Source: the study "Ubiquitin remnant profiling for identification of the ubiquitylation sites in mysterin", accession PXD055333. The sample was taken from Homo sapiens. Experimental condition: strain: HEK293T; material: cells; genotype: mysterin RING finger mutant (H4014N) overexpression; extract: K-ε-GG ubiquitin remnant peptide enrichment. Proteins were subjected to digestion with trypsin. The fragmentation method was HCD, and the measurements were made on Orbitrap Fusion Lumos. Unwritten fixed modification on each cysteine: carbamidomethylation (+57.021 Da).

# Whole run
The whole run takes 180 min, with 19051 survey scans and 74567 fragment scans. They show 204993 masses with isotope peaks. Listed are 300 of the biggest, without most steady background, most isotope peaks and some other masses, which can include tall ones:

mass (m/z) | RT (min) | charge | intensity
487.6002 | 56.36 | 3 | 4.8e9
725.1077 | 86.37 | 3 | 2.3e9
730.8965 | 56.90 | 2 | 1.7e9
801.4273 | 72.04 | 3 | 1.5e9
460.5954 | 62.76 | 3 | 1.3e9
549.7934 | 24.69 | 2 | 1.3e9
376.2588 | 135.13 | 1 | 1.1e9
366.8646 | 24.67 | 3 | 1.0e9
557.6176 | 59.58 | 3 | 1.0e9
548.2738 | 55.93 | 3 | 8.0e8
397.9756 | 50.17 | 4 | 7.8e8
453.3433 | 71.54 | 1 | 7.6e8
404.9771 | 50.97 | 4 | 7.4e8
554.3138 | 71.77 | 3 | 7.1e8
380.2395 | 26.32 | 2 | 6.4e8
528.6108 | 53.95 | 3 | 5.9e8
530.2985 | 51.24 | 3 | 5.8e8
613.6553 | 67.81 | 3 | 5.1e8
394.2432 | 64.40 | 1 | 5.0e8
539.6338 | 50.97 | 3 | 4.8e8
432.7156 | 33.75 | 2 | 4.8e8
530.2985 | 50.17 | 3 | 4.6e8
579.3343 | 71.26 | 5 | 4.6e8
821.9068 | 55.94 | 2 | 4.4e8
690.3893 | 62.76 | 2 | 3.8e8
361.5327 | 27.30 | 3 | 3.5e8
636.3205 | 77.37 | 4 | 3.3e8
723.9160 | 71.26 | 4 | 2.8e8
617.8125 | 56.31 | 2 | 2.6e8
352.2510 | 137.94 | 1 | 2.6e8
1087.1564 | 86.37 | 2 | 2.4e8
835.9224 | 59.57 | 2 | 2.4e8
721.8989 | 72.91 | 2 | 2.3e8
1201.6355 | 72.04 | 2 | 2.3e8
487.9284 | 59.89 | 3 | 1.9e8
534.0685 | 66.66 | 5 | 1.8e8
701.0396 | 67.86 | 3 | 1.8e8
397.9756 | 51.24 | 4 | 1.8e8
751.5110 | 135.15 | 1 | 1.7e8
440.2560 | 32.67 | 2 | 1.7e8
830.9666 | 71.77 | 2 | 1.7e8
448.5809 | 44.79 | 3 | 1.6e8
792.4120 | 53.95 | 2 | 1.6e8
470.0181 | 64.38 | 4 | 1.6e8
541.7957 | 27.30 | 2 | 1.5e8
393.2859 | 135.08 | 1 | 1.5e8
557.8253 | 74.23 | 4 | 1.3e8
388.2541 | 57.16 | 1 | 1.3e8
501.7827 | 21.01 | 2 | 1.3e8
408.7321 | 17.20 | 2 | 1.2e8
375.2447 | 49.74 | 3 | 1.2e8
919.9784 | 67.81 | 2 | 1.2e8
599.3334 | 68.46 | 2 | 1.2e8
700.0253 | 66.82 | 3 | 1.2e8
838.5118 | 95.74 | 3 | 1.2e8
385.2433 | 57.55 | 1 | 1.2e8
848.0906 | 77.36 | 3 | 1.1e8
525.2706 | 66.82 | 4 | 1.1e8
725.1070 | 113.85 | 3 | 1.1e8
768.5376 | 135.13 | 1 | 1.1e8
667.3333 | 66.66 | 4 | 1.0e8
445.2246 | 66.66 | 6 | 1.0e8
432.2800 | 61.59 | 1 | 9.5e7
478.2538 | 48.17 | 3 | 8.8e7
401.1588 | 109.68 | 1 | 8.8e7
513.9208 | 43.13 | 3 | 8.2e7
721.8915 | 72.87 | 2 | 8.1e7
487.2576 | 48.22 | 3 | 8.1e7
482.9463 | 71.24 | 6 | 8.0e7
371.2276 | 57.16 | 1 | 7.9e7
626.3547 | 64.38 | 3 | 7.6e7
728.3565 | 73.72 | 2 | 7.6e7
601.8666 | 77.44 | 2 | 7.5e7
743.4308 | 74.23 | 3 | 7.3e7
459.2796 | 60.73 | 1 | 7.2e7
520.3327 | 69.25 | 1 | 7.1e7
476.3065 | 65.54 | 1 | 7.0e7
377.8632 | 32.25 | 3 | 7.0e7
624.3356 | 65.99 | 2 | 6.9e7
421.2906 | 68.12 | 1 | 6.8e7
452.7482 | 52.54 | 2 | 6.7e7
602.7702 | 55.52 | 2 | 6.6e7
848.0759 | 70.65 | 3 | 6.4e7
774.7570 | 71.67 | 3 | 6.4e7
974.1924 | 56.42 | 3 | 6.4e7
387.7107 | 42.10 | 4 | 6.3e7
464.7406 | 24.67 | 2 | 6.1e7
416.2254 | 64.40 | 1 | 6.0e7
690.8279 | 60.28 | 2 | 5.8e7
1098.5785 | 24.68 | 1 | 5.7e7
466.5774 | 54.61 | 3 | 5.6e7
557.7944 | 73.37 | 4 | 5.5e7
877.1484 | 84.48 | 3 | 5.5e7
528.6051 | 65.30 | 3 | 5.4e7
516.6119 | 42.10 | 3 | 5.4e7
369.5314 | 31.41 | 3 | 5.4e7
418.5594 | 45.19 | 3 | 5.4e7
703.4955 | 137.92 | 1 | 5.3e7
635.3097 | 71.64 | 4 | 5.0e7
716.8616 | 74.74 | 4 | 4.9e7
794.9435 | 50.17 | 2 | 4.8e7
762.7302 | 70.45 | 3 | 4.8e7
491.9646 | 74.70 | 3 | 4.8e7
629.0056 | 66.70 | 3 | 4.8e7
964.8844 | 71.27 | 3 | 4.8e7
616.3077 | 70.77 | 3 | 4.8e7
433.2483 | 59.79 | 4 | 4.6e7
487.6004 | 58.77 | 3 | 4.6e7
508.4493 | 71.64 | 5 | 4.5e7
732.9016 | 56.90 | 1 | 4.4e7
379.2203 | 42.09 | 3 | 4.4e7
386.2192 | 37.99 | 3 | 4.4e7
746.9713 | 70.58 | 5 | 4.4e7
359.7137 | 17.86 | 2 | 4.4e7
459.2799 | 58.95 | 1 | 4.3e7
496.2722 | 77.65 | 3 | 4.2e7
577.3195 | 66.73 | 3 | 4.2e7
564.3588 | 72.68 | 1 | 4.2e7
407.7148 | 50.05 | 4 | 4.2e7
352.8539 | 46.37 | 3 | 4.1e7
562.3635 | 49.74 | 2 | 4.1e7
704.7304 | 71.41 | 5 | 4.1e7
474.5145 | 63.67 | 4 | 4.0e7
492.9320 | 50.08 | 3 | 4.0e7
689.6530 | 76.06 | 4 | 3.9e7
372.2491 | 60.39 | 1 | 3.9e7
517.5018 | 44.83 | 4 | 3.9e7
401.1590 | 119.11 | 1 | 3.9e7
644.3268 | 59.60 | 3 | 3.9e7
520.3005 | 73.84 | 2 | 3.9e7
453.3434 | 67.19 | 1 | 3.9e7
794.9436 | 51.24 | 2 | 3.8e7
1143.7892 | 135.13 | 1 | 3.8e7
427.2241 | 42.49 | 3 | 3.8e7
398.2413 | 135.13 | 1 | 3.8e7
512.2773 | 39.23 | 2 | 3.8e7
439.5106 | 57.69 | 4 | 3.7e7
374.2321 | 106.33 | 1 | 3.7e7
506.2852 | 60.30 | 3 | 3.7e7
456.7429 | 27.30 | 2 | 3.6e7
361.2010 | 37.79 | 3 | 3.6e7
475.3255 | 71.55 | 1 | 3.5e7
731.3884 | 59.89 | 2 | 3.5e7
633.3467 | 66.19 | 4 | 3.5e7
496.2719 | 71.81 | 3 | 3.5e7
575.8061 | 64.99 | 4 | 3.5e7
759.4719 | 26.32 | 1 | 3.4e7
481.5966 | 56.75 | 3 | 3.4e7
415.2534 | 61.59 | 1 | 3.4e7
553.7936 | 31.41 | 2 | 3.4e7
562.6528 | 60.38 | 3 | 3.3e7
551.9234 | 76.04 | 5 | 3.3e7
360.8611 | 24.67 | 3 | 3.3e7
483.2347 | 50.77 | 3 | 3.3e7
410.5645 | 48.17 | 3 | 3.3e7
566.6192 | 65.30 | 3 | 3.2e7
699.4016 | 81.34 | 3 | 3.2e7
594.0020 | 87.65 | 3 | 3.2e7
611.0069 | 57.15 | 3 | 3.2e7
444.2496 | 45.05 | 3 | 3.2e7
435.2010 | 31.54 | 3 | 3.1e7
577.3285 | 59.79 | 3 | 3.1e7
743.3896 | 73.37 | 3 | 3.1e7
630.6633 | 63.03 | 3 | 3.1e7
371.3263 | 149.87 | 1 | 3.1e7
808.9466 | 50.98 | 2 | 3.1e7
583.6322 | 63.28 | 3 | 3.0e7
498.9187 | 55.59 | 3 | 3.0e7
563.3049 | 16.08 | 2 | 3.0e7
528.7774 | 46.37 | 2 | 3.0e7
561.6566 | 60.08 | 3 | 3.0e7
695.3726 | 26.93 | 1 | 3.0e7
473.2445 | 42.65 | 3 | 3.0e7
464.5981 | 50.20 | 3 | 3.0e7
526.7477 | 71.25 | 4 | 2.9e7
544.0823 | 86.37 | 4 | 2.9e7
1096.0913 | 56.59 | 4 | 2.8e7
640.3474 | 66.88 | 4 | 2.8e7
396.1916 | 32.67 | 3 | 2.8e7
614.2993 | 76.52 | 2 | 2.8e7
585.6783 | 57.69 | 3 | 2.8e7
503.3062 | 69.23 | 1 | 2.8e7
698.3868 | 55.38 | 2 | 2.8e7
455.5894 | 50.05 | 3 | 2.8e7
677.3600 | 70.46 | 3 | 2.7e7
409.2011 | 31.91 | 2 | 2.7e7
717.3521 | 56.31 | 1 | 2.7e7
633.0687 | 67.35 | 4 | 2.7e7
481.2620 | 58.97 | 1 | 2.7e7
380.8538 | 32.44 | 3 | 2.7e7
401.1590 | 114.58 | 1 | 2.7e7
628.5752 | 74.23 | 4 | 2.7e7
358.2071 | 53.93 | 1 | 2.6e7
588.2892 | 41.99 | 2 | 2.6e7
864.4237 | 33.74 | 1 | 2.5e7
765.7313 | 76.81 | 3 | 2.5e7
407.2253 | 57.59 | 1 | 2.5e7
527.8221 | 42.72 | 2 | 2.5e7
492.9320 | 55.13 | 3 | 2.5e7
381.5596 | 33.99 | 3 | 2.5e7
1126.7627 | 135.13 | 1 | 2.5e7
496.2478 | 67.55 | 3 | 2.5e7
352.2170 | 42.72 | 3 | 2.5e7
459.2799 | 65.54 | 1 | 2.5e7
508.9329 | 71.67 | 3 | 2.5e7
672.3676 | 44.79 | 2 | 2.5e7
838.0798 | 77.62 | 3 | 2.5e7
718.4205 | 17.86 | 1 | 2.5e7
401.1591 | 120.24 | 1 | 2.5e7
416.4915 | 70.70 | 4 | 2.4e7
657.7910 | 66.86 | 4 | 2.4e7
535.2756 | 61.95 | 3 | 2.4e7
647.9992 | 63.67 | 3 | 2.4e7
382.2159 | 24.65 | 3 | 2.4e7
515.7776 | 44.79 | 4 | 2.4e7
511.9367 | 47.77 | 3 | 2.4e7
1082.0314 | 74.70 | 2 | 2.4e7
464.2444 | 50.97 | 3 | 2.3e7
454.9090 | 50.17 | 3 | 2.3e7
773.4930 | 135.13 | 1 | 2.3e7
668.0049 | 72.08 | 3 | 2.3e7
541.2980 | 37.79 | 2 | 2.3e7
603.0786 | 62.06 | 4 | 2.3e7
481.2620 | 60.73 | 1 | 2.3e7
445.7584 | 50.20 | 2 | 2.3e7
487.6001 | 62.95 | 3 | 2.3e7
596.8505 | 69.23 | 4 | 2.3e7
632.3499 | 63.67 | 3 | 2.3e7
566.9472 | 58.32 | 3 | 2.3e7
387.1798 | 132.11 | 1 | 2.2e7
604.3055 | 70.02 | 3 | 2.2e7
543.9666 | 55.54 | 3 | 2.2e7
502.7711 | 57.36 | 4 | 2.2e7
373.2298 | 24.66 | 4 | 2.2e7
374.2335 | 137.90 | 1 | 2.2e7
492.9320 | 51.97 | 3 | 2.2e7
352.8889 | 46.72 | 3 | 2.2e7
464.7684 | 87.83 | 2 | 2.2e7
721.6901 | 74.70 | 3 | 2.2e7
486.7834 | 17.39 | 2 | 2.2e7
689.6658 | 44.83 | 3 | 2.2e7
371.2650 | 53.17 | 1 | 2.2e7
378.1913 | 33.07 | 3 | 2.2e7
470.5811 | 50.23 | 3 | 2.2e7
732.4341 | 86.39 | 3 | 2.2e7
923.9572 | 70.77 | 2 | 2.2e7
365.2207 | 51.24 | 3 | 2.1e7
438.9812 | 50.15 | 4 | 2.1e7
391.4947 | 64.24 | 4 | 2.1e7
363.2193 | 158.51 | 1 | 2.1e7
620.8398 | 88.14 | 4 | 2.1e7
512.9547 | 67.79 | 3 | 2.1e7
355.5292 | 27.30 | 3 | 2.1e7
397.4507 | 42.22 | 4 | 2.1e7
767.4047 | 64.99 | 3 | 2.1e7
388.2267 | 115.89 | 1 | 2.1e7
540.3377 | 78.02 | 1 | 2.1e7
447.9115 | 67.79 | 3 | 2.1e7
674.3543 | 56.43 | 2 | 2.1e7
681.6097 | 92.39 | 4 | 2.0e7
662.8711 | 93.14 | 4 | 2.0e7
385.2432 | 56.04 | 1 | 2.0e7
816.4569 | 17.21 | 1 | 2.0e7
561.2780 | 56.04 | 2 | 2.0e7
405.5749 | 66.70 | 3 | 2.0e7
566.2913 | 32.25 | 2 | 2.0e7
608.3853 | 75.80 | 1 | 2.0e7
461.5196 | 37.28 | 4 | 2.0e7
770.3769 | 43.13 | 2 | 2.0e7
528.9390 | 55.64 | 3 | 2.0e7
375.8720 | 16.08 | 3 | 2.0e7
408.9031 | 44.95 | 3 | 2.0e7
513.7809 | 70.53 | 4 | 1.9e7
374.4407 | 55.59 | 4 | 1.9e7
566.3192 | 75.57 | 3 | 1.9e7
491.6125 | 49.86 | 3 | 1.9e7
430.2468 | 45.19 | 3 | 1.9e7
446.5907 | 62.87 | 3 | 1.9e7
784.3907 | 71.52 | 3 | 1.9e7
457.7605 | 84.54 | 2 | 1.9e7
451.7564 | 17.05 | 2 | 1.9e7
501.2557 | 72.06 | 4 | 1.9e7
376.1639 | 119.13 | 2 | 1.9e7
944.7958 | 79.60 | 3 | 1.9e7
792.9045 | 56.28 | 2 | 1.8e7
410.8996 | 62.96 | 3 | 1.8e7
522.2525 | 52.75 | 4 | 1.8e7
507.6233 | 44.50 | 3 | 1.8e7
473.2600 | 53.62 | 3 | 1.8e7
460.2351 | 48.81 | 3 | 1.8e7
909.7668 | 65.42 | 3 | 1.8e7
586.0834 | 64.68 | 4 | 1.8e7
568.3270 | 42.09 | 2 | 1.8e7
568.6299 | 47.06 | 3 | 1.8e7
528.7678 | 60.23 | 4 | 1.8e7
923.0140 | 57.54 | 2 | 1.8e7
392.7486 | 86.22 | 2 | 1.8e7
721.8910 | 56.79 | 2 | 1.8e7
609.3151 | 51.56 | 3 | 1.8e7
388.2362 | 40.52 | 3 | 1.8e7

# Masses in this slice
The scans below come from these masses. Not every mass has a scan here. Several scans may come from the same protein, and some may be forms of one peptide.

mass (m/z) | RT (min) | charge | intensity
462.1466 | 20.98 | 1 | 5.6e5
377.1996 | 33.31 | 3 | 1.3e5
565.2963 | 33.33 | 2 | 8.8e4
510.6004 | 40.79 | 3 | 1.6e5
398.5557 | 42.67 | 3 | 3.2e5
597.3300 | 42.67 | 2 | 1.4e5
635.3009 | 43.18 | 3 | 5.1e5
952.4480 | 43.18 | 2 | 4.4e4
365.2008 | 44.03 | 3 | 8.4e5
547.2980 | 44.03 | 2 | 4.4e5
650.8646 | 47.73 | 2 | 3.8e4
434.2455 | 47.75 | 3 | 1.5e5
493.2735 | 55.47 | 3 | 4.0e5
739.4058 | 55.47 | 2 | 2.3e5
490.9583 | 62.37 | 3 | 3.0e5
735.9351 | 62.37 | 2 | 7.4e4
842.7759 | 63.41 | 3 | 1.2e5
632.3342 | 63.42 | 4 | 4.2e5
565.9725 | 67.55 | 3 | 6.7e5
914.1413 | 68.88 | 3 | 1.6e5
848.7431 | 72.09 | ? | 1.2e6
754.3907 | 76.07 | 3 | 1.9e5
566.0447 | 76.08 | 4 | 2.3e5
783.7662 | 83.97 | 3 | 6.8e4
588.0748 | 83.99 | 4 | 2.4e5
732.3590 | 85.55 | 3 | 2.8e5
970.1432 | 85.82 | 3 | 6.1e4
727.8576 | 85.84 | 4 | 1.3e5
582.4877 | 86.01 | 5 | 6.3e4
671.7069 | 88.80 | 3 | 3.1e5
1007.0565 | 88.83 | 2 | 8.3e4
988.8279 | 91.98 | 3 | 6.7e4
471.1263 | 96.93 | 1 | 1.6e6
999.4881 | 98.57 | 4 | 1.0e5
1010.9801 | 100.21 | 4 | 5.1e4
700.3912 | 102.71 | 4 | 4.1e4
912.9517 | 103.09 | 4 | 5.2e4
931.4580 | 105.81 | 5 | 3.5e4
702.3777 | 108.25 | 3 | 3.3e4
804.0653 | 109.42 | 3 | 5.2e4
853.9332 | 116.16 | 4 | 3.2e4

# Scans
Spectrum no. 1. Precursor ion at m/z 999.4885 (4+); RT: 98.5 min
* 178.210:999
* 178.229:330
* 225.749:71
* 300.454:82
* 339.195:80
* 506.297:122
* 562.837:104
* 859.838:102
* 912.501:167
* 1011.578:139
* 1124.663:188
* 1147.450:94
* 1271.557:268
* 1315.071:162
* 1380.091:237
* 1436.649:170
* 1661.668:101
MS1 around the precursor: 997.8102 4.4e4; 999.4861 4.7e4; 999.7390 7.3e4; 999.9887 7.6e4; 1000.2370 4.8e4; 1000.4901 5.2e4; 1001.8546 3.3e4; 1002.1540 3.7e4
Proposed sequence: LK(gg)NLLTDVLLESPVDGWQVVEAQGEDNMETEHGSK, 0.60
From: Condensin-2 complex subunit G2 (NCAPG2, Q86XI2), if the peptide is right
Marked peaks: 506.297 is b_8^2, 562.837 is b_9^2, 912.501 is b_7, 1011.578 is b_8, 1124.663 is b_9, 1147.450 is y_10, 1271.557 is y_23^2, 1315.071 is y_24^2, 1661.668 is y_15

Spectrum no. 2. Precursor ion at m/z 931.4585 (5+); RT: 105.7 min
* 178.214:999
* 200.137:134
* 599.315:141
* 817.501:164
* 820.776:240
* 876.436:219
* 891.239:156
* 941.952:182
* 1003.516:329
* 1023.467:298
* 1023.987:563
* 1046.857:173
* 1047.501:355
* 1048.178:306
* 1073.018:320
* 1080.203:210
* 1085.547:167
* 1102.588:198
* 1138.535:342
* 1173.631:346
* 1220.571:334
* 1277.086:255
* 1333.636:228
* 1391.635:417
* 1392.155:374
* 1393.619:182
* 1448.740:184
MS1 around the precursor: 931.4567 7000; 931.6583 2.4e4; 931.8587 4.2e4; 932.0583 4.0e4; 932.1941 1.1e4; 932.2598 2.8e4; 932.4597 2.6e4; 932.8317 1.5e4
Proposed sequence: no reliable match

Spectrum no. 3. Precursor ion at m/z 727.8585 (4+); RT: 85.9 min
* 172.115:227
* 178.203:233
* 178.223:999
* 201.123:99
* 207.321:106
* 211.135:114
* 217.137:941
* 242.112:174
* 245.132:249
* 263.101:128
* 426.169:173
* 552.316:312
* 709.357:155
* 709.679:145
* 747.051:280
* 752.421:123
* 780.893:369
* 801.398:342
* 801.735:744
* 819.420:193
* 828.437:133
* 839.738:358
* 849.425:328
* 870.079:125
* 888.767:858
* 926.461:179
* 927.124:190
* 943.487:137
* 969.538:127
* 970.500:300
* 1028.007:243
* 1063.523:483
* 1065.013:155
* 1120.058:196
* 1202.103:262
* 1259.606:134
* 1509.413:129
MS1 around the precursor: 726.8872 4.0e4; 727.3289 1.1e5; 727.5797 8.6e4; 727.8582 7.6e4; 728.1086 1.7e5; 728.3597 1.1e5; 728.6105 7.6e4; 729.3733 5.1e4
Proposed sequence: MLFDYLADK(gg)HGFRQEYLDTLYR, 0.99
From: Eukaryotic translation initiation factor 3 subunit E (EIF3E, P60228)
Marked peaks: 217.137 is a_2, 245.132 is b_2, 263.101 is FD internal, 426.169 is FDY internal, 552.316 is y_4, 709.357 is y_16^3, 747.051 is y_17^3, 780.893 is y_12^2, 801.398 is y_18^3, 801.735 is y_18^3+i, 839.738 is y_19^3, 849.425 is y_13^2, 888.767 is y_20^3, 926.461 is y_21^3, 943.487 is y_7, 970.500 is y_14^2, 1028.007 is y_15^2, 1063.523 is y_16^2, 1065.013 is b_16^2, 1120.058 is y_17^2

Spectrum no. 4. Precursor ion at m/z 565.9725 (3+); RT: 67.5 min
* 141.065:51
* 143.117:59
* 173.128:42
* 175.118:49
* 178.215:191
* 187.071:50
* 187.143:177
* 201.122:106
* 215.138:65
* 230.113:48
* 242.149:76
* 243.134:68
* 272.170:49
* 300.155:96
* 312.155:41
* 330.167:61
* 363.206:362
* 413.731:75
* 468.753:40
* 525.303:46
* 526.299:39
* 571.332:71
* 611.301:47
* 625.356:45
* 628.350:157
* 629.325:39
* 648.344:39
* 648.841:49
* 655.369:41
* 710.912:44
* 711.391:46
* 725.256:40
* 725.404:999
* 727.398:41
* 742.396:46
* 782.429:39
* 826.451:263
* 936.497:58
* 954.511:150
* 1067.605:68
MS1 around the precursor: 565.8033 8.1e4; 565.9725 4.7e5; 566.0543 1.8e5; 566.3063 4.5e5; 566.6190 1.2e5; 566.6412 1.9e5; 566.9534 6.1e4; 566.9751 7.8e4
Proposed sequence: ADLESLLQTPGGK(gg)PR, 0.99
From: Condensin-2 complex subunit G2 (NCAPG2, Q86XI2)
Marked peaks: 173.128 is SL-28 internal, 175.118 is y_1, 187.071 is b_2, 201.122 is SL internal, 215.138 is LE-28 internal, 230.113 is QT internal, 242.149 is LQ internal, 243.134 is LE internal, 272.170 is y_2, 300.155 is b_3, 312.155 is LES-18 internal, 330.167 is LES internal, 363.206 is y_6^2, 413.731 is y_7^2, 468.753 is y_8-18^2, 525.303 is y_9-18^2, 571.332 is y_4, 611.301 is b_6-18, 625.356 is y_11-18^2, 628.350 is y_5, 725.404 is y_6, 742.396 is b_7, 826.451 is y_7, 936.497 is y_8-18, 954.511 is y_8, 1067.605 is y_9

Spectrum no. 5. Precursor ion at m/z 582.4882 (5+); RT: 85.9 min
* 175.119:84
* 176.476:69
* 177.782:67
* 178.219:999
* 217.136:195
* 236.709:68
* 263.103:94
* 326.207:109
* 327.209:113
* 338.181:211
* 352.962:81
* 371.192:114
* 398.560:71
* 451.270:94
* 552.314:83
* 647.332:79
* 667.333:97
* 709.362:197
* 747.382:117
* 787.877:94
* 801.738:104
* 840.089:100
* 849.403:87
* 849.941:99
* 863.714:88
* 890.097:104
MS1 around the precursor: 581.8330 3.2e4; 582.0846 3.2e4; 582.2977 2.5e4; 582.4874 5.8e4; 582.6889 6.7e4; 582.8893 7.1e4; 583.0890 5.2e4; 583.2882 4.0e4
Proposed sequence: MLFDYLADK(gg)HGFRQEYLDTLYR, 0.90
From: Eukaryotic translation initiation factor 3 subunit E (EIF3E, P60228)
Marked peaks: 175.119 is y_1, 217.136 is a_2, 338.181 is y_2, 451.270 is y_3, 552.314 is y_4, 647.332 is y_14^3, 667.333 is y_5, 709.362 is y_16^3

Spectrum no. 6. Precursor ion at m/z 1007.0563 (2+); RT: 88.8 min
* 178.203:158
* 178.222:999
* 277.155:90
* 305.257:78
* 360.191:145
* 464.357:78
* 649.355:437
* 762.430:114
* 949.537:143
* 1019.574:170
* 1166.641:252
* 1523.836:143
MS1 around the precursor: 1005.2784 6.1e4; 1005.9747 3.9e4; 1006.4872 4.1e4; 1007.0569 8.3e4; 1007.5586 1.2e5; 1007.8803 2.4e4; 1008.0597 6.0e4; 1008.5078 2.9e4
Proposed sequence: LYTINK(gg)FASVLPEYLK, 0.90
From: Condensin-2 complex subunit G2 (NCAPG2, Q86XI2)
Marked peaks: 277.155 is b_2, 360.191 is b_3-18, 649.355 is y_5, 762.430 is y_6, 1019.574 is y_9, 1166.641 is y_10

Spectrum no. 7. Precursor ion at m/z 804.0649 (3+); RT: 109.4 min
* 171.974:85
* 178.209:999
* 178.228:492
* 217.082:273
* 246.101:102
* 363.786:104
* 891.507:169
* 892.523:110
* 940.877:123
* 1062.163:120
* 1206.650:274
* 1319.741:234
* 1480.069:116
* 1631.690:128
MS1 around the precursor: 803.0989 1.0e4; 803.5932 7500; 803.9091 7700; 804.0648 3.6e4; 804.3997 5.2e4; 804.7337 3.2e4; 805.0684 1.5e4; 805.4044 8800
Proposed sequence: TDSDEEVAMLLDTVQK(gg)VFQK, 0.55
From: Condensin-2 complex subunit G2 (NCAPG2, Q86XI2), if the peptide is right
Marked peaks: 217.082 is b_2, 891.507 is y_6, 1206.650 is y_9, 1319.741 is y_10

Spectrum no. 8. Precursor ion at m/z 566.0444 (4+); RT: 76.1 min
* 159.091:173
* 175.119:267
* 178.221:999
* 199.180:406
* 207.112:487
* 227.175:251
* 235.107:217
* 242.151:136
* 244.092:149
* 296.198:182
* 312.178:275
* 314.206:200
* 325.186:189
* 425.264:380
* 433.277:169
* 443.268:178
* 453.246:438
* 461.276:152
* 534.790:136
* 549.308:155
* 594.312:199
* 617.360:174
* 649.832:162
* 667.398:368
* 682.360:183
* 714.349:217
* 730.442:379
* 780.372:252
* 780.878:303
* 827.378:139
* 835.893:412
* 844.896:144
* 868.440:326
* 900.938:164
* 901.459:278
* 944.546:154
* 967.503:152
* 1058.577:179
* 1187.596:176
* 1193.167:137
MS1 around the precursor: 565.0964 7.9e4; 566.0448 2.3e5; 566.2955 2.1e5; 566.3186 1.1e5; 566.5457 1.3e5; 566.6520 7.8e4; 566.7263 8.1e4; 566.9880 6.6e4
Proposed sequence: ILSFIQDQEEDYLK(gg)LHR, 0.99
From: Condensin-2 complex subunit G2 (NCAPG2, Q86XI2)
Marked peaks: 175.119 is y_1, 199.180 is a_2, 207.112 is SF-28 internal, 227.175 is b_2, 235.107 is SF internal, 242.151 is IQ internal, 244.092 is QD internal, 296.198 is b_3-18, 312.178 is y_2, 314.206 is b_3, 425.264 is y_3, 433.277 is a_4, 443.268 is b_4-18, 461.276 is b_4, 594.312 is y_8^2, 649.832 is y_9-18^2, 667.398 is y_4, 714.349 is y_10-17^2, 780.372 is y_11^2, 780.878 is y_11^2+i, 835.893 is y_12-17^2, 900.938 is y_13^2, 1058.577 is y_7, 1187.596 is y_8

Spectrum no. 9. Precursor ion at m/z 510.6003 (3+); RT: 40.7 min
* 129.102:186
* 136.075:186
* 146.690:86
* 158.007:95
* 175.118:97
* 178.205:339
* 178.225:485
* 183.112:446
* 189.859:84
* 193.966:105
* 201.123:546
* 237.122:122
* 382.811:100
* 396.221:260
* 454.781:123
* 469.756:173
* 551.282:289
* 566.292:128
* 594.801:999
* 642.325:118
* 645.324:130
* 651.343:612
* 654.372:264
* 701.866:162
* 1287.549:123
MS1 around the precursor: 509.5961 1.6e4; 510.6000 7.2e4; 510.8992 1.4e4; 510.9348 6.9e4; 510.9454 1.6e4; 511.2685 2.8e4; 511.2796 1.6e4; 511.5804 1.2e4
Proposed sequence: EVLSYFHHQK(gg)K, 0.80 / EVLSYFHHQKK(gg), 0.20
The peaks do not settle the modification site.
From: Condensin-2 complex subunit G2 (NCAPG2, Q86XI2)
Marked peaks under the best match: 129.102 is y_1-18, 136.075 is imm(Y), 201.123 is a_2, 396.221 is y_5^2, 469.756 is y_6^2, 551.282 is y_7^2, 594.801 is y_8^2, 645.324 is HHQK(gg) internal, 651.343 is y_9^2, 654.372 is y_4

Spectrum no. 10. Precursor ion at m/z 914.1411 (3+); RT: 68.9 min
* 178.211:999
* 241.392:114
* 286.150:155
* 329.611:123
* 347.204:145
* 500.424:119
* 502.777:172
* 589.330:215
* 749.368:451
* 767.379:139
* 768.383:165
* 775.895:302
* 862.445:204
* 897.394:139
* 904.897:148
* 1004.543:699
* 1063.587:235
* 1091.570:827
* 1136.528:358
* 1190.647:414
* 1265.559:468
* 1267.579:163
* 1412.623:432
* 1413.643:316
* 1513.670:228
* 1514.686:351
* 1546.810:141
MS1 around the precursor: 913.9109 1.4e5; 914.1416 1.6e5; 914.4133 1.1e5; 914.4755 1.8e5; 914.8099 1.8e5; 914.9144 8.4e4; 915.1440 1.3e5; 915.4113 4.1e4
Proposed sequence: IDSK(gg)LGHVVMGNNAVSPYQQVIEK, 0.60
From: Eukaryotic translation initiation factor 3 subunit E (EIF3E, P60228), if the peptide is right
Marked peaks: 502.777 is y_8^2, 767.379 is b_14-17^2, 775.895 is b_14^2, 1004.543 is y_8, 1063.587 is b_9, 1091.570 is y_9, 1190.647 is y_10, 1546.810 is y_14
Probable co-eluting peptide: GGAGATFECNICLETAR (2+), giving 347.204 is y_3, 589.330 is y_5, 749.368 is y_6, 862.445 is y_7, 1136.528 is y_9

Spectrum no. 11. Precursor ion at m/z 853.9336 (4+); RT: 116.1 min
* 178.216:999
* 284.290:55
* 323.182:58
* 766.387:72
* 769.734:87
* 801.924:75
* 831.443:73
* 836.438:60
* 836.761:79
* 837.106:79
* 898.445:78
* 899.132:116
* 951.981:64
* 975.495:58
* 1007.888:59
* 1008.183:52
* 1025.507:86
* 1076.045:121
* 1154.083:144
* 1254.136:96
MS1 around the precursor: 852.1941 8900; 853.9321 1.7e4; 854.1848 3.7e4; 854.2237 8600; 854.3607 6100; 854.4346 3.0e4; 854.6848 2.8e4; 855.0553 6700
Proposed sequence: YGATVDLWSIGVTFYHAATGSLPFRPFEGPR, 0.60
From: Serine/threonine-protein kinase TBK1 (TBK1, Q9UHD2), if the peptide is right
Marked peaks: 769.734 is y_21^3, 801.924 is y_15^2, 836.438 is y_23^3, 898.445 is y_24^3, 951.981 is y_17^2, 1025.507 is y_18^2, 1076.045 is y_19^2, 1154.083 is y_21^2, 1254.136 is y_23^2

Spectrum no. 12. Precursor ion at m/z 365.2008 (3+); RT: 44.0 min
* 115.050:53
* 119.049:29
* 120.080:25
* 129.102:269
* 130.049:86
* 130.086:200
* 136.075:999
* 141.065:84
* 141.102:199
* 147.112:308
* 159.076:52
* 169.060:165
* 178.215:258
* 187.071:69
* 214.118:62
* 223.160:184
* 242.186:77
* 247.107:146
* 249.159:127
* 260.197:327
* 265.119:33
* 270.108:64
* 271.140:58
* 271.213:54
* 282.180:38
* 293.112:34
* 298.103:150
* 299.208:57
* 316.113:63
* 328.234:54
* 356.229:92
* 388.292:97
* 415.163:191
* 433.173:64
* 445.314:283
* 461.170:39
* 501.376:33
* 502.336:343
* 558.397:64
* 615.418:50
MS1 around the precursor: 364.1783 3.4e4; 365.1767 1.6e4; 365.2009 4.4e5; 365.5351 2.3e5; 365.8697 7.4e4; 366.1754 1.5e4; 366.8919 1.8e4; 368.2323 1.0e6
Proposed sequence: EGEYIK(gg)LK, 0.99
From: Small ubiquitin-related modifier 1 (SUMO1, P63165)
Marked peaks: 129.102 is y_1-18, 130.086 is y_1-17, 136.075 is imm(Y), 147.112 is y_1, 159.076 is a_2, 169.060 is b_2-18, 187.071 is b_2, 242.186 is y_2-18, 260.197 is y_2, 265.119 is EY-28 internal, 293.112 is EY internal, 298.103 is b_3-18, 316.113 is b_3, 328.234 is IK(gg)-28 internal, 356.229 is IK(gg) internal, 461.170 is b_4-18, 502.336 is y_3, 615.418 is y_4

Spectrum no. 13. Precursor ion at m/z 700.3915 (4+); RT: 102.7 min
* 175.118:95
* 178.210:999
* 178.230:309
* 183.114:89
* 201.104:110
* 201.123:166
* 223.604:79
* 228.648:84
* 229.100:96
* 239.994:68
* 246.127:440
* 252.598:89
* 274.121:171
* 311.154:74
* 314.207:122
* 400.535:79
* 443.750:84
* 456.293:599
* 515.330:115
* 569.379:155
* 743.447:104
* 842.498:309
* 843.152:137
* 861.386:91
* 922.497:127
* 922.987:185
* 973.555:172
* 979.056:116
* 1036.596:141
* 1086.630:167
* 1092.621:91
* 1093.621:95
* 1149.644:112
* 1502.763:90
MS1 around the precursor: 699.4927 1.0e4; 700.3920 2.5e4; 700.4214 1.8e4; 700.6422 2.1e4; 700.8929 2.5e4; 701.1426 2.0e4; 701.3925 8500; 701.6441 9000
Proposed sequence: CLPMILDNK(gg)LSHPLLEQLLPALR, 0.60
From: Condensin-2 complex subunit G2 (NCAPG2, Q86XI2), if the peptide is right
Marked peaks: 175.118 is y_1, 228.648 is y_4^2, 246.127 is a_2, 274.121 is b_2, 456.293 is y_4, 569.379 is y_5, 1092.621 is y_18^2

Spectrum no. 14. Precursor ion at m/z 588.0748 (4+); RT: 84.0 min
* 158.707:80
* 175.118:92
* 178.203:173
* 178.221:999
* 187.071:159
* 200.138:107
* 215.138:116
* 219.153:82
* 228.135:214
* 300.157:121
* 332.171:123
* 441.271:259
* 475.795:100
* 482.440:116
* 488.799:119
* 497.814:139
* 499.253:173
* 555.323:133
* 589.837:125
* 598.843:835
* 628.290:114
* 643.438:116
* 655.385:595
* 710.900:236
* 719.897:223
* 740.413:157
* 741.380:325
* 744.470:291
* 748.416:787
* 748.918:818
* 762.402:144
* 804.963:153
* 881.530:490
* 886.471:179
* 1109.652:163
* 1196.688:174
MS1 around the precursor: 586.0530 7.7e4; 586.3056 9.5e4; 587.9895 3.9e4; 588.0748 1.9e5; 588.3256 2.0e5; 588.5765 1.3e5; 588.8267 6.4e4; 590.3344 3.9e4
Proposed sequence: INLEAAELGEISDIHTK(gg)LLR, 0.99
From: Serine/threonine-protein kinase TBK1 (TBK1, Q9UHD2)
Marked peaks: 175.118 is y_1, 187.071 is GE internal, 200.138 is a_2, 228.135 is b_2, 300.157 is ELG internal, 441.271 is y_6^2, 488.799 is y_7-18^2, 497.814 is y_7^2, 555.323 is y_8^2, 589.837 is y_9-18^2, 598.843 is y_9^2, 655.385 is y_10^2, 710.900 is y_11-18^2, 719.897 is y_11^2, 741.380 is b_7, 744.470 is y_5, 748.416 is y_12^2, 748.918 is y_12^2+i, 804.963 is y_13^2, 881.530 is y_6, 1109.652 is y_8, 1196.688 is y_9

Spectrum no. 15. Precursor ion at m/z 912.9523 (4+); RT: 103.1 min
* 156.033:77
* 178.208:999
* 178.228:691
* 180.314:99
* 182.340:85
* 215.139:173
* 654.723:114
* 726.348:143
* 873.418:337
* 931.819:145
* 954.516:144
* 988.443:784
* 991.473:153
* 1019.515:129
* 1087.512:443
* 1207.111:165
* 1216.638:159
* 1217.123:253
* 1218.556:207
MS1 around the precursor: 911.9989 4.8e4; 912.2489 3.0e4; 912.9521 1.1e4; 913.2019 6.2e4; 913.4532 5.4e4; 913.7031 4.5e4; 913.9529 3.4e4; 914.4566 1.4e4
Proposed sequence: EIYNEKELLQGK(gg)LDLLSDTNMVDFAMDVYK, 0.50 / EIYNEK(gg)ELLQGKLDLLSDTNMVDFAMDVYK, 0.10
The peaks do not settle the modification site.
From: Eukaryotic translation initiation factor 3 subunit E (EIF3E, P60228), if the peptide is right
Marked peaks under the best match: 215.139 is a_2, 726.348 is y_6, 873.418 is y_7, 988.443 is y_8, 1019.515 is b_8, 1087.512 is y_9, 1207.111 is b_20-18^2, 1218.556 is y_10

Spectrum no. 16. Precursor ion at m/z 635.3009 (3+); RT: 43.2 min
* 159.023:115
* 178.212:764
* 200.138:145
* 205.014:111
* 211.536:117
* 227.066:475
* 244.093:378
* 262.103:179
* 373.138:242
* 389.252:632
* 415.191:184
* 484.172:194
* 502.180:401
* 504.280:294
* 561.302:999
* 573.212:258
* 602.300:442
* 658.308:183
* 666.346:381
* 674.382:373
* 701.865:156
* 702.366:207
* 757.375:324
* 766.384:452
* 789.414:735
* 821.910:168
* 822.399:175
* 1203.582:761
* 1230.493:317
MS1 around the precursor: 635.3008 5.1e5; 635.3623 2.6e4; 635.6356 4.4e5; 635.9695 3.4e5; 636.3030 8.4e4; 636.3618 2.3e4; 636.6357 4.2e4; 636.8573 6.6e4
Proposed sequence: (ac)-SDQEAKPSTEDLGDK(gg)K, 0.85 / (ac)-SDQEAKPSTEDLGDKK(gg), 0.15
The peaks do not settle the modification site.
From: Small ubiquitin-related modifier 1 (SUMO1, P63165)
Marked peaks under the best match: 227.066 is b_2-18, 244.093 is DQ internal, 373.138 is b_3, 389.252 is y_2, 484.172 is b_4-18, 502.180 is b_4, 504.280 is y_3, 561.302 is y_4, 573.212 is b_5, 602.300 is y_10^2, 666.346 is y_11^2, 674.382 is y_5, 701.865 is y_12^2, 702.366 is y_12^2+i, 757.375 is y_13-18^2, 766.384 is y_13^2, 789.414 is y_6, 821.910 is y_14-17^2, 1203.582 is y_10

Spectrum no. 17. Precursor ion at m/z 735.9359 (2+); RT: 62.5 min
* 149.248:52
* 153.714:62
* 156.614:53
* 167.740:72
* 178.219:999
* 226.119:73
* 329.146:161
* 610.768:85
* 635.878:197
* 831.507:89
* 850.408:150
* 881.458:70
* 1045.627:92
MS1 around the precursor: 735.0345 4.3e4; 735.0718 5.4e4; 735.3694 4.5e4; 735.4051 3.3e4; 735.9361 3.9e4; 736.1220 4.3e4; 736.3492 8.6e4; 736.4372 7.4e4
Proposed sequence: LSPQTLTTIVK(gg)R, 0.90
From: Grancalcin (GCA, P28676)
Marked peaks: 635.878 is y_10^2, 831.507 is y_6, 1045.627 is y_8

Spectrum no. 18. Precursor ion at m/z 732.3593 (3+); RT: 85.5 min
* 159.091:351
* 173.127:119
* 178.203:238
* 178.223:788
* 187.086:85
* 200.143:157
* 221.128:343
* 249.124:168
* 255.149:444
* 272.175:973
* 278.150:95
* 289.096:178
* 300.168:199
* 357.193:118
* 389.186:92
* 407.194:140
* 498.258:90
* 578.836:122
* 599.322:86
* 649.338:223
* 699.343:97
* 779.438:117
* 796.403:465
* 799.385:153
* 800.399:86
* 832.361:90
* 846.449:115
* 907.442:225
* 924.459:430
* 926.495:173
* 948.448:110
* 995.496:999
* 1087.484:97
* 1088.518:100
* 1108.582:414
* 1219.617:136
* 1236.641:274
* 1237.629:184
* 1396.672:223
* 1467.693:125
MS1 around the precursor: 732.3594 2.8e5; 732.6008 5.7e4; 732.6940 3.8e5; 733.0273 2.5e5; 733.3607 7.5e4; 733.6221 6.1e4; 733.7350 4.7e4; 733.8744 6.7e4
Proposed sequence: WLGLEEACQLAQFK(gg)EMK, 0.99
From: Bis(5'-nucleosyl)-tetraphosphatase [asymmetrical] (NUDT2, P50583)
Marked peaks: 159.091 is imm(W), 272.175 is a_2, 278.150 is y_2, 289.096 is CQ internal, 300.168 is b_2, 357.193 is b_3, 389.186 is y_3-18, 407.194 is y_3, 498.258 is y_7^2, 599.322 is b_5, 649.338 is y_4, 796.403 is y_5, 799.385 is b_7, 907.442 is y_6-17, 924.459 is y_6, 948.448 is y_15^2, 995.496 is y_7, 1087.484 is b_9, 1108.582 is y_8, 1219.617 is y_9-17, 1236.641 is y_9, 1396.672 is y_10, 1467.693 is y_11

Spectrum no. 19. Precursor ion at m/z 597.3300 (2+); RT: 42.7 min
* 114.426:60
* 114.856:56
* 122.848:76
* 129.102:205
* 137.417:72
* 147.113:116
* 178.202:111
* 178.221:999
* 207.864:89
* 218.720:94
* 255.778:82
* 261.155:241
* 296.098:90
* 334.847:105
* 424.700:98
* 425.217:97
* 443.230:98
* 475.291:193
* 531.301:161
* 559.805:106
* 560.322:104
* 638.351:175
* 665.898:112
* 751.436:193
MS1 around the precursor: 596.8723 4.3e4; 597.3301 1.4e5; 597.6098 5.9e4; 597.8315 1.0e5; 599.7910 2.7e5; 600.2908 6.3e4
Proposed sequence: EAK(gg)LYTINK, 0.99
From: Condensin-2 complex subunit G2 (NCAPG2, Q86XI2)
Marked peaks: 129.102 is y_1-18, 147.113 is y_1, 261.155 is y_2, 425.217 is b_3-18, 443.230 is b_3, 475.291 is y_4, 638.351 is y_5, 751.436 is y_6

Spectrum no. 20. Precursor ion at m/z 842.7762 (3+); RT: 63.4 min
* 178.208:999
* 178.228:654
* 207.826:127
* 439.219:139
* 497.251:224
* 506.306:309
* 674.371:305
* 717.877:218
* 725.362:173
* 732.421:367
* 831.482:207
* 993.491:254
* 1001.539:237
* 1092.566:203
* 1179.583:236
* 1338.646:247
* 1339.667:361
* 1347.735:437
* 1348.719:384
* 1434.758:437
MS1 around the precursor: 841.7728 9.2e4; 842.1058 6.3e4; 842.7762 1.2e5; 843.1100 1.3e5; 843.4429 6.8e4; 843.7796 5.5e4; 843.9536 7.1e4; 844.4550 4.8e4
Proposed sequence: LGHVVMGNNAVSPYQQVIEK(gg)TK, 0.85
From: Eukaryotic translation initiation factor 3 subunit E (EIF3E, P60228)
Marked peaks: 497.251 is b_10^2, 506.306 is b_5, 674.371 is y_10^2, 717.877 is y_11^2, 732.421 is y_5, 831.482 is y_6, 993.491 is b_10, 1092.566 is b_11, 1179.583 is b_12, 1347.735 is y_10, 1434.758 is y_11

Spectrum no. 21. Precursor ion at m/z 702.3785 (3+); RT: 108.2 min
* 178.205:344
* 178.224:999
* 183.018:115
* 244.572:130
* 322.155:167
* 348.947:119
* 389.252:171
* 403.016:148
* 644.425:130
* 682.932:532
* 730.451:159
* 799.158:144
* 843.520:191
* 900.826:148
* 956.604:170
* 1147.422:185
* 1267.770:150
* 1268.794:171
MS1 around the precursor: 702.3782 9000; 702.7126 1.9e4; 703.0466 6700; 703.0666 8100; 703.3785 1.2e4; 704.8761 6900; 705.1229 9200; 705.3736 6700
Proposed sequence: YWEMMPPTILIDLLK(gg)K, 0.80 / YWEMMPPTILIDLLKK(gg), 0.10
The peaks do not settle the modification site.
From: Condensin-2 complex subunit G2 (NCAPG2, Q86XI2)
Marked peaks under the best match: 322.155 is a_2, 389.252 is y_2, 682.932 is y_11^2, 730.451 is y_5, 843.520 is y_6, 956.604 is y_7

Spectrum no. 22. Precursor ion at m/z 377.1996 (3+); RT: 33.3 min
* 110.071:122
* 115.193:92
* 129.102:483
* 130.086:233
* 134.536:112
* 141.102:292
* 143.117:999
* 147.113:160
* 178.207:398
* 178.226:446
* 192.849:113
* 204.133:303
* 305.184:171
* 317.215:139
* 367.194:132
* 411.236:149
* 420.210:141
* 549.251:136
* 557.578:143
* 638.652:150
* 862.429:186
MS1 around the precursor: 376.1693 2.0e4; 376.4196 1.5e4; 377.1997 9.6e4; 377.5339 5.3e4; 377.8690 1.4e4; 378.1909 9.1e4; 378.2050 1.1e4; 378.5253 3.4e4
Proposed sequence: GLPAK(gg)EDTGK, 0.99
From: Condensin-2 complex subunit G2 (NCAPG2, Q86XI2)
Marked peaks: 129.102 is y_1-18, 130.086 is y_1-17, 143.117 is a_2, 147.113 is y_1, 204.133 is y_2, 305.184 is y_3, 411.236 is PAK(gg) internal, 420.210 is y_4, 549.251 is y_5, 862.429 is y_7

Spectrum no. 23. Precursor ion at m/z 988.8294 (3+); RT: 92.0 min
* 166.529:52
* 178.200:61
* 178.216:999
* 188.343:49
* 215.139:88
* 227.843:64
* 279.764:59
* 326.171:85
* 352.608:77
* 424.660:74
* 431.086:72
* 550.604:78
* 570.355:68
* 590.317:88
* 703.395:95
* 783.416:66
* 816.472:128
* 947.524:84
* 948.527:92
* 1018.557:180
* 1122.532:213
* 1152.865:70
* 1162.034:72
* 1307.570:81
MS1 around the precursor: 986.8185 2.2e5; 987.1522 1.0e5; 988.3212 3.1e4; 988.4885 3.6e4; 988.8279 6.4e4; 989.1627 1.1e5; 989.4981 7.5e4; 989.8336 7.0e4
Proposed sequence: EITGSSLIQK(gg)TDSDEEVAMLLDTVQK, 0.60
From: Condensin-2 complex subunit G2 (NCAPG2, Q86XI2), if the peptide is right
Marked peaks: 215.139 is a_2, 326.171 is b_3-18, 590.317 is y_5, 703.395 is y_6, 783.416 is b_8-18, 816.472 is y_7, 947.524 is y_8, 948.527 is y_8+i, 1018.557 is y_9, 1122.532 is b_20-18^2

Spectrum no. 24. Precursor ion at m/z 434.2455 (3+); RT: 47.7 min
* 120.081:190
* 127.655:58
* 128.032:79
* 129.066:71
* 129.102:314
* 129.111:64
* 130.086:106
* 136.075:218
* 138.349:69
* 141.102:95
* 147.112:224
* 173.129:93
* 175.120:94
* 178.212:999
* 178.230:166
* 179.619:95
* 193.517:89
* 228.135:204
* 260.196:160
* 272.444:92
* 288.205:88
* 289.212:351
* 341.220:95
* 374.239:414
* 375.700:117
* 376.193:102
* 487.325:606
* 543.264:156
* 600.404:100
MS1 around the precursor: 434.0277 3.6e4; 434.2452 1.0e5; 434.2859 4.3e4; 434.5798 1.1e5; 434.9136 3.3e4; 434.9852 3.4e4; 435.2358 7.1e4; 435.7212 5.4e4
Proposed sequence: QQK(gg)DSLINLK, 0.99
From: CDGSH iron-sulfur domain-containing protein 2 (CISD2, Q8N5K1)
Marked peaks: 129.102 is y_1-18, 130.086 is y_1-17, 147.112 is y_1, 260.196 is y_2, 341.220 is LIN internal, 374.239 is y_3, 487.325 is y_4, 600.404 is y_5

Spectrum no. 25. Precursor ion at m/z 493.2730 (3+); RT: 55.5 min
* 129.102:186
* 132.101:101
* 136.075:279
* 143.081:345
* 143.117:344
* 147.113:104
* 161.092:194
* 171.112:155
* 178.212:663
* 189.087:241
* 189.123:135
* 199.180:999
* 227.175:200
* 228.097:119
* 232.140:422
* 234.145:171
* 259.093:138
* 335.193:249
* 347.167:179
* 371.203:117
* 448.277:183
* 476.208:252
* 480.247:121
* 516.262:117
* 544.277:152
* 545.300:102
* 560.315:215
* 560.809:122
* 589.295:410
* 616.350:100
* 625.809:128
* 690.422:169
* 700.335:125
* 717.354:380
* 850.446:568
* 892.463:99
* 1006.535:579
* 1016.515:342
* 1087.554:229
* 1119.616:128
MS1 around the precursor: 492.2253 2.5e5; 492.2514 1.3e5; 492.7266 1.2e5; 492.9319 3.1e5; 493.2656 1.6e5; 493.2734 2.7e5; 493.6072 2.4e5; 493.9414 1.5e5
Proposed sequence: STGILGVCK(gg)ITSK, 0.99
From: Condensin-2 complex subunit G2 (NCAPG2, Q86XI2)
Marked peaks: 129.102 is y_1-18, 147.113 is y_1, 161.092 is a_2, 189.087 is b_2, 228.097 is b_3-18, 234.145 is y_2, 335.193 is y_3, 448.277 is y_4, 516.262 is CK(gg)I internal, 560.315 is y_9^2, 690.422 is y_5, 850.446 is y_6, 1006.535 is y_8, 1119.616 is y_9

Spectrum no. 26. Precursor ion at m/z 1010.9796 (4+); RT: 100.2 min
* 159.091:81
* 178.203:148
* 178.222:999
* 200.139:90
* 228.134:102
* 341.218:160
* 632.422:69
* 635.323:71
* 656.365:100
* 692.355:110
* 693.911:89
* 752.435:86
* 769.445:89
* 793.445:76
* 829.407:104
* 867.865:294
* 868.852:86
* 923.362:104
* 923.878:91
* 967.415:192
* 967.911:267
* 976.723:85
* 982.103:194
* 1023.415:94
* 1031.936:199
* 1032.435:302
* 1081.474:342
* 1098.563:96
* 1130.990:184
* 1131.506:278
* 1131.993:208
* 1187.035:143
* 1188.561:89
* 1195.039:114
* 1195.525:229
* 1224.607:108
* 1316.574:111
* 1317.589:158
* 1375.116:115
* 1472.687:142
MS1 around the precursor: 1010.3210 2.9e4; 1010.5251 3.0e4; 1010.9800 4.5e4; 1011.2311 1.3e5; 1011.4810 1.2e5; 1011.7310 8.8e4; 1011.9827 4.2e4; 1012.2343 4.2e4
Proposed sequence: NLLTDVLLESPVDGWQVVEAQGEDNMETEHGSK(gg)MR, 0.90
From: Condensin-2 complex subunit G2 (NCAPG2, Q86XI2)
Marked peaks: 159.091 is imm(W), 200.139 is a_2, 228.134 is b_2, 341.218 is b_3, 635.323 is y_4, 656.365 is b_6, 692.355 is y_5, 769.445 is b_7, 829.407 is y_6, 867.865 is y_14^2, 923.362 is y_15-17^2, 967.415 is y_16^2, 967.911 is y_16^2+i, 1023.415 is y_17-17^2, 1031.936 is y_17^2, 1032.435 is y_17^2+i, 1081.474 is y_18^2, 1130.990 is y_19^2, 1188.561 is y_9, 1195.039 is y_20^2, 1316.574 is y_22^2

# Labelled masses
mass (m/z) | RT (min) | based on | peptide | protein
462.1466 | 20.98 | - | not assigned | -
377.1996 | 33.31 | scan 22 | GLPAK(gg)EDTGK | NCAPG2
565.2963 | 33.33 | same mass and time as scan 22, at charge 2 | GLPAK(gg)EDTGK | NCAPG2
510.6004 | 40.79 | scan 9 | EVLSYFHHQK(gg)K (site uncertain) | NCAPG2
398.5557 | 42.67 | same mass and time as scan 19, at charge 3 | EAK(gg)LYTINK | NCAPG2
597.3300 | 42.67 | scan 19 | EAK(gg)LYTINK | NCAPG2
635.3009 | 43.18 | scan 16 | (ac)-SDQEAKPSTEDLGDK(gg)K (site uncertain) | SUMO1
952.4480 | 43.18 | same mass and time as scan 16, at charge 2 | (ac)-SDQEAKPSTEDLGDK(gg)K (site uncertain) | SUMO1
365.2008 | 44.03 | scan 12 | EGEYIK(gg)LK | SUMO1
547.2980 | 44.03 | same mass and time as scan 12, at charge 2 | EGEYIK(gg)LK | SUMO1
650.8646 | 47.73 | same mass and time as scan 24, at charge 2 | QQK(gg)DSLINLK | CISD2
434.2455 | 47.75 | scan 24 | QQK(gg)DSLINLK | CISD2
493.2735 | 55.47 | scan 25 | STGILGVCK(gg)ITSK | NCAPG2
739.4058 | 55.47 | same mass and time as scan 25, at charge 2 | STGILGVCK(gg)ITSK | NCAPG2
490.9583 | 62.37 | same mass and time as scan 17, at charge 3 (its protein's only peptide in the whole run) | LSPQTLTTIVK(gg)R | GCA (rests on one peptide)
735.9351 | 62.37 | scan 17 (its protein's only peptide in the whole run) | LSPQTLTTIVK(gg)R | GCA (rests on one peptide)
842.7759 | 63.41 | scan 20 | LGHVVMGNNAVSPYQQVIEK(gg)TK | EIF3E
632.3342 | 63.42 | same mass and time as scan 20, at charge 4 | LGHVVMGNNAVSPYQQVIEK(gg)TK | EIF3E
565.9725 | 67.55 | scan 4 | ADLESLLQTPGGK(gg)PR | NCAPG2
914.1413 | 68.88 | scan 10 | IDSK(gg)LGHVVMGNNAVSPYQQVIEK (uncertain) | EIF3E, if the peptide is right
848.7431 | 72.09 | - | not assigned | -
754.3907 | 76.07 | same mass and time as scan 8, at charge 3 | ILSFIQDQEEDYLK(gg)LHR | NCAPG2
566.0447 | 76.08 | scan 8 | ILSFIQDQEEDYLK(gg)LHR | NCAPG2
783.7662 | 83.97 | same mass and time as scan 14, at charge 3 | INLEAAELGEISDIHTK(gg)LLR | TBK1
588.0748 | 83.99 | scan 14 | INLEAAELGEISDIHTK(gg)LLR | TBK1
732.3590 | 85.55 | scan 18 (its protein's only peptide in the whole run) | WLGLEEACQLAQFK(gg)EMK | NUDT2 (rests on one peptide)
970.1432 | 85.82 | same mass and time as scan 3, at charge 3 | MLFDYLADK(gg)HGFRQEYLDTLYR | EIF3E
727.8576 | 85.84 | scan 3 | MLFDYLADK(gg)HGFRQEYLDTLYR | EIF3E
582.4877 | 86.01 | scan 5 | MLFDYLADK(gg)HGFRQEYLDTLYR | EIF3E
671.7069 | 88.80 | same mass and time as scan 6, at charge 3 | LYTINK(gg)FASVLPEYLK | NCAPG2
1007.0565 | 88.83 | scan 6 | LYTINK(gg)FASVLPEYLK | NCAPG2
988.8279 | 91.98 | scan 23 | EITGSSLIQK(gg)TDSDEEVAMLLDTVQK (uncertain) | NCAPG2, if the peptide is right
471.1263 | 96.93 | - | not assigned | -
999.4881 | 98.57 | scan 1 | LK(gg)NLLTDVLLESPVDGWQVVEAQGEDNMETEHGSK (uncertain) | NCAPG2, if the peptide is right
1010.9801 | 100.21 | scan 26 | NLLTDVLLESPVDGWQVVEAQGEDNMETEHGSK(gg)MR | NCAPG2
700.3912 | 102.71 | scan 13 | CLPMILDNK(gg)LSHPLLEQLLPALR (uncertain) | NCAPG2, if the peptide is right
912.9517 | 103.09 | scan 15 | EIYNEKELLQGK(gg)LDLLSDTNMVDFAMDVYK (uncertain) | EIF3E, if the peptide is right
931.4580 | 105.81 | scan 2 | not assigned | -
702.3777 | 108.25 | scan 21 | YWEMMPPTILIDLLK(gg)K (site uncertain) | NCAPG2
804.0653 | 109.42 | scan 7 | TDSDEEVAMLLDTVQK(gg)VFQK (uncertain) | NCAPG2, if the peptide is right
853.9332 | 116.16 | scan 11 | YGATVDLWSIGVTFYHAATGSLPFRPFEGPR (uncertain) | TBK1, if the peptide is right

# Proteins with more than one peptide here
- Scans 3, 5 and 20: 2 peptides of Eukaryotic translation initiation factor 3 subunit E (EIF3E, P60228). These scans cover residues 112-133 and 388-409 of its 445 residues. Scans 10 and 15 may belong here too.
- Scans 4, 6, 8, 9, 19, 21, 22, 25 and 26: 9 peptides of Condensin-2 complex subunit G2 (NCAPG2, Q86XI2). These scans cover residues 56-90, 155-164, 308-318, 394-422, 642-660, 797-811 and 858-874 of its 1143 residues. Scans 1, 7, 13 and 23 may belong here too.
- Scans 12 and 16: 2 peptides of Small ubiquitin-related modifier 1 (SUMO1, P63165). These scans cover residues 2-25 of its 101 residues.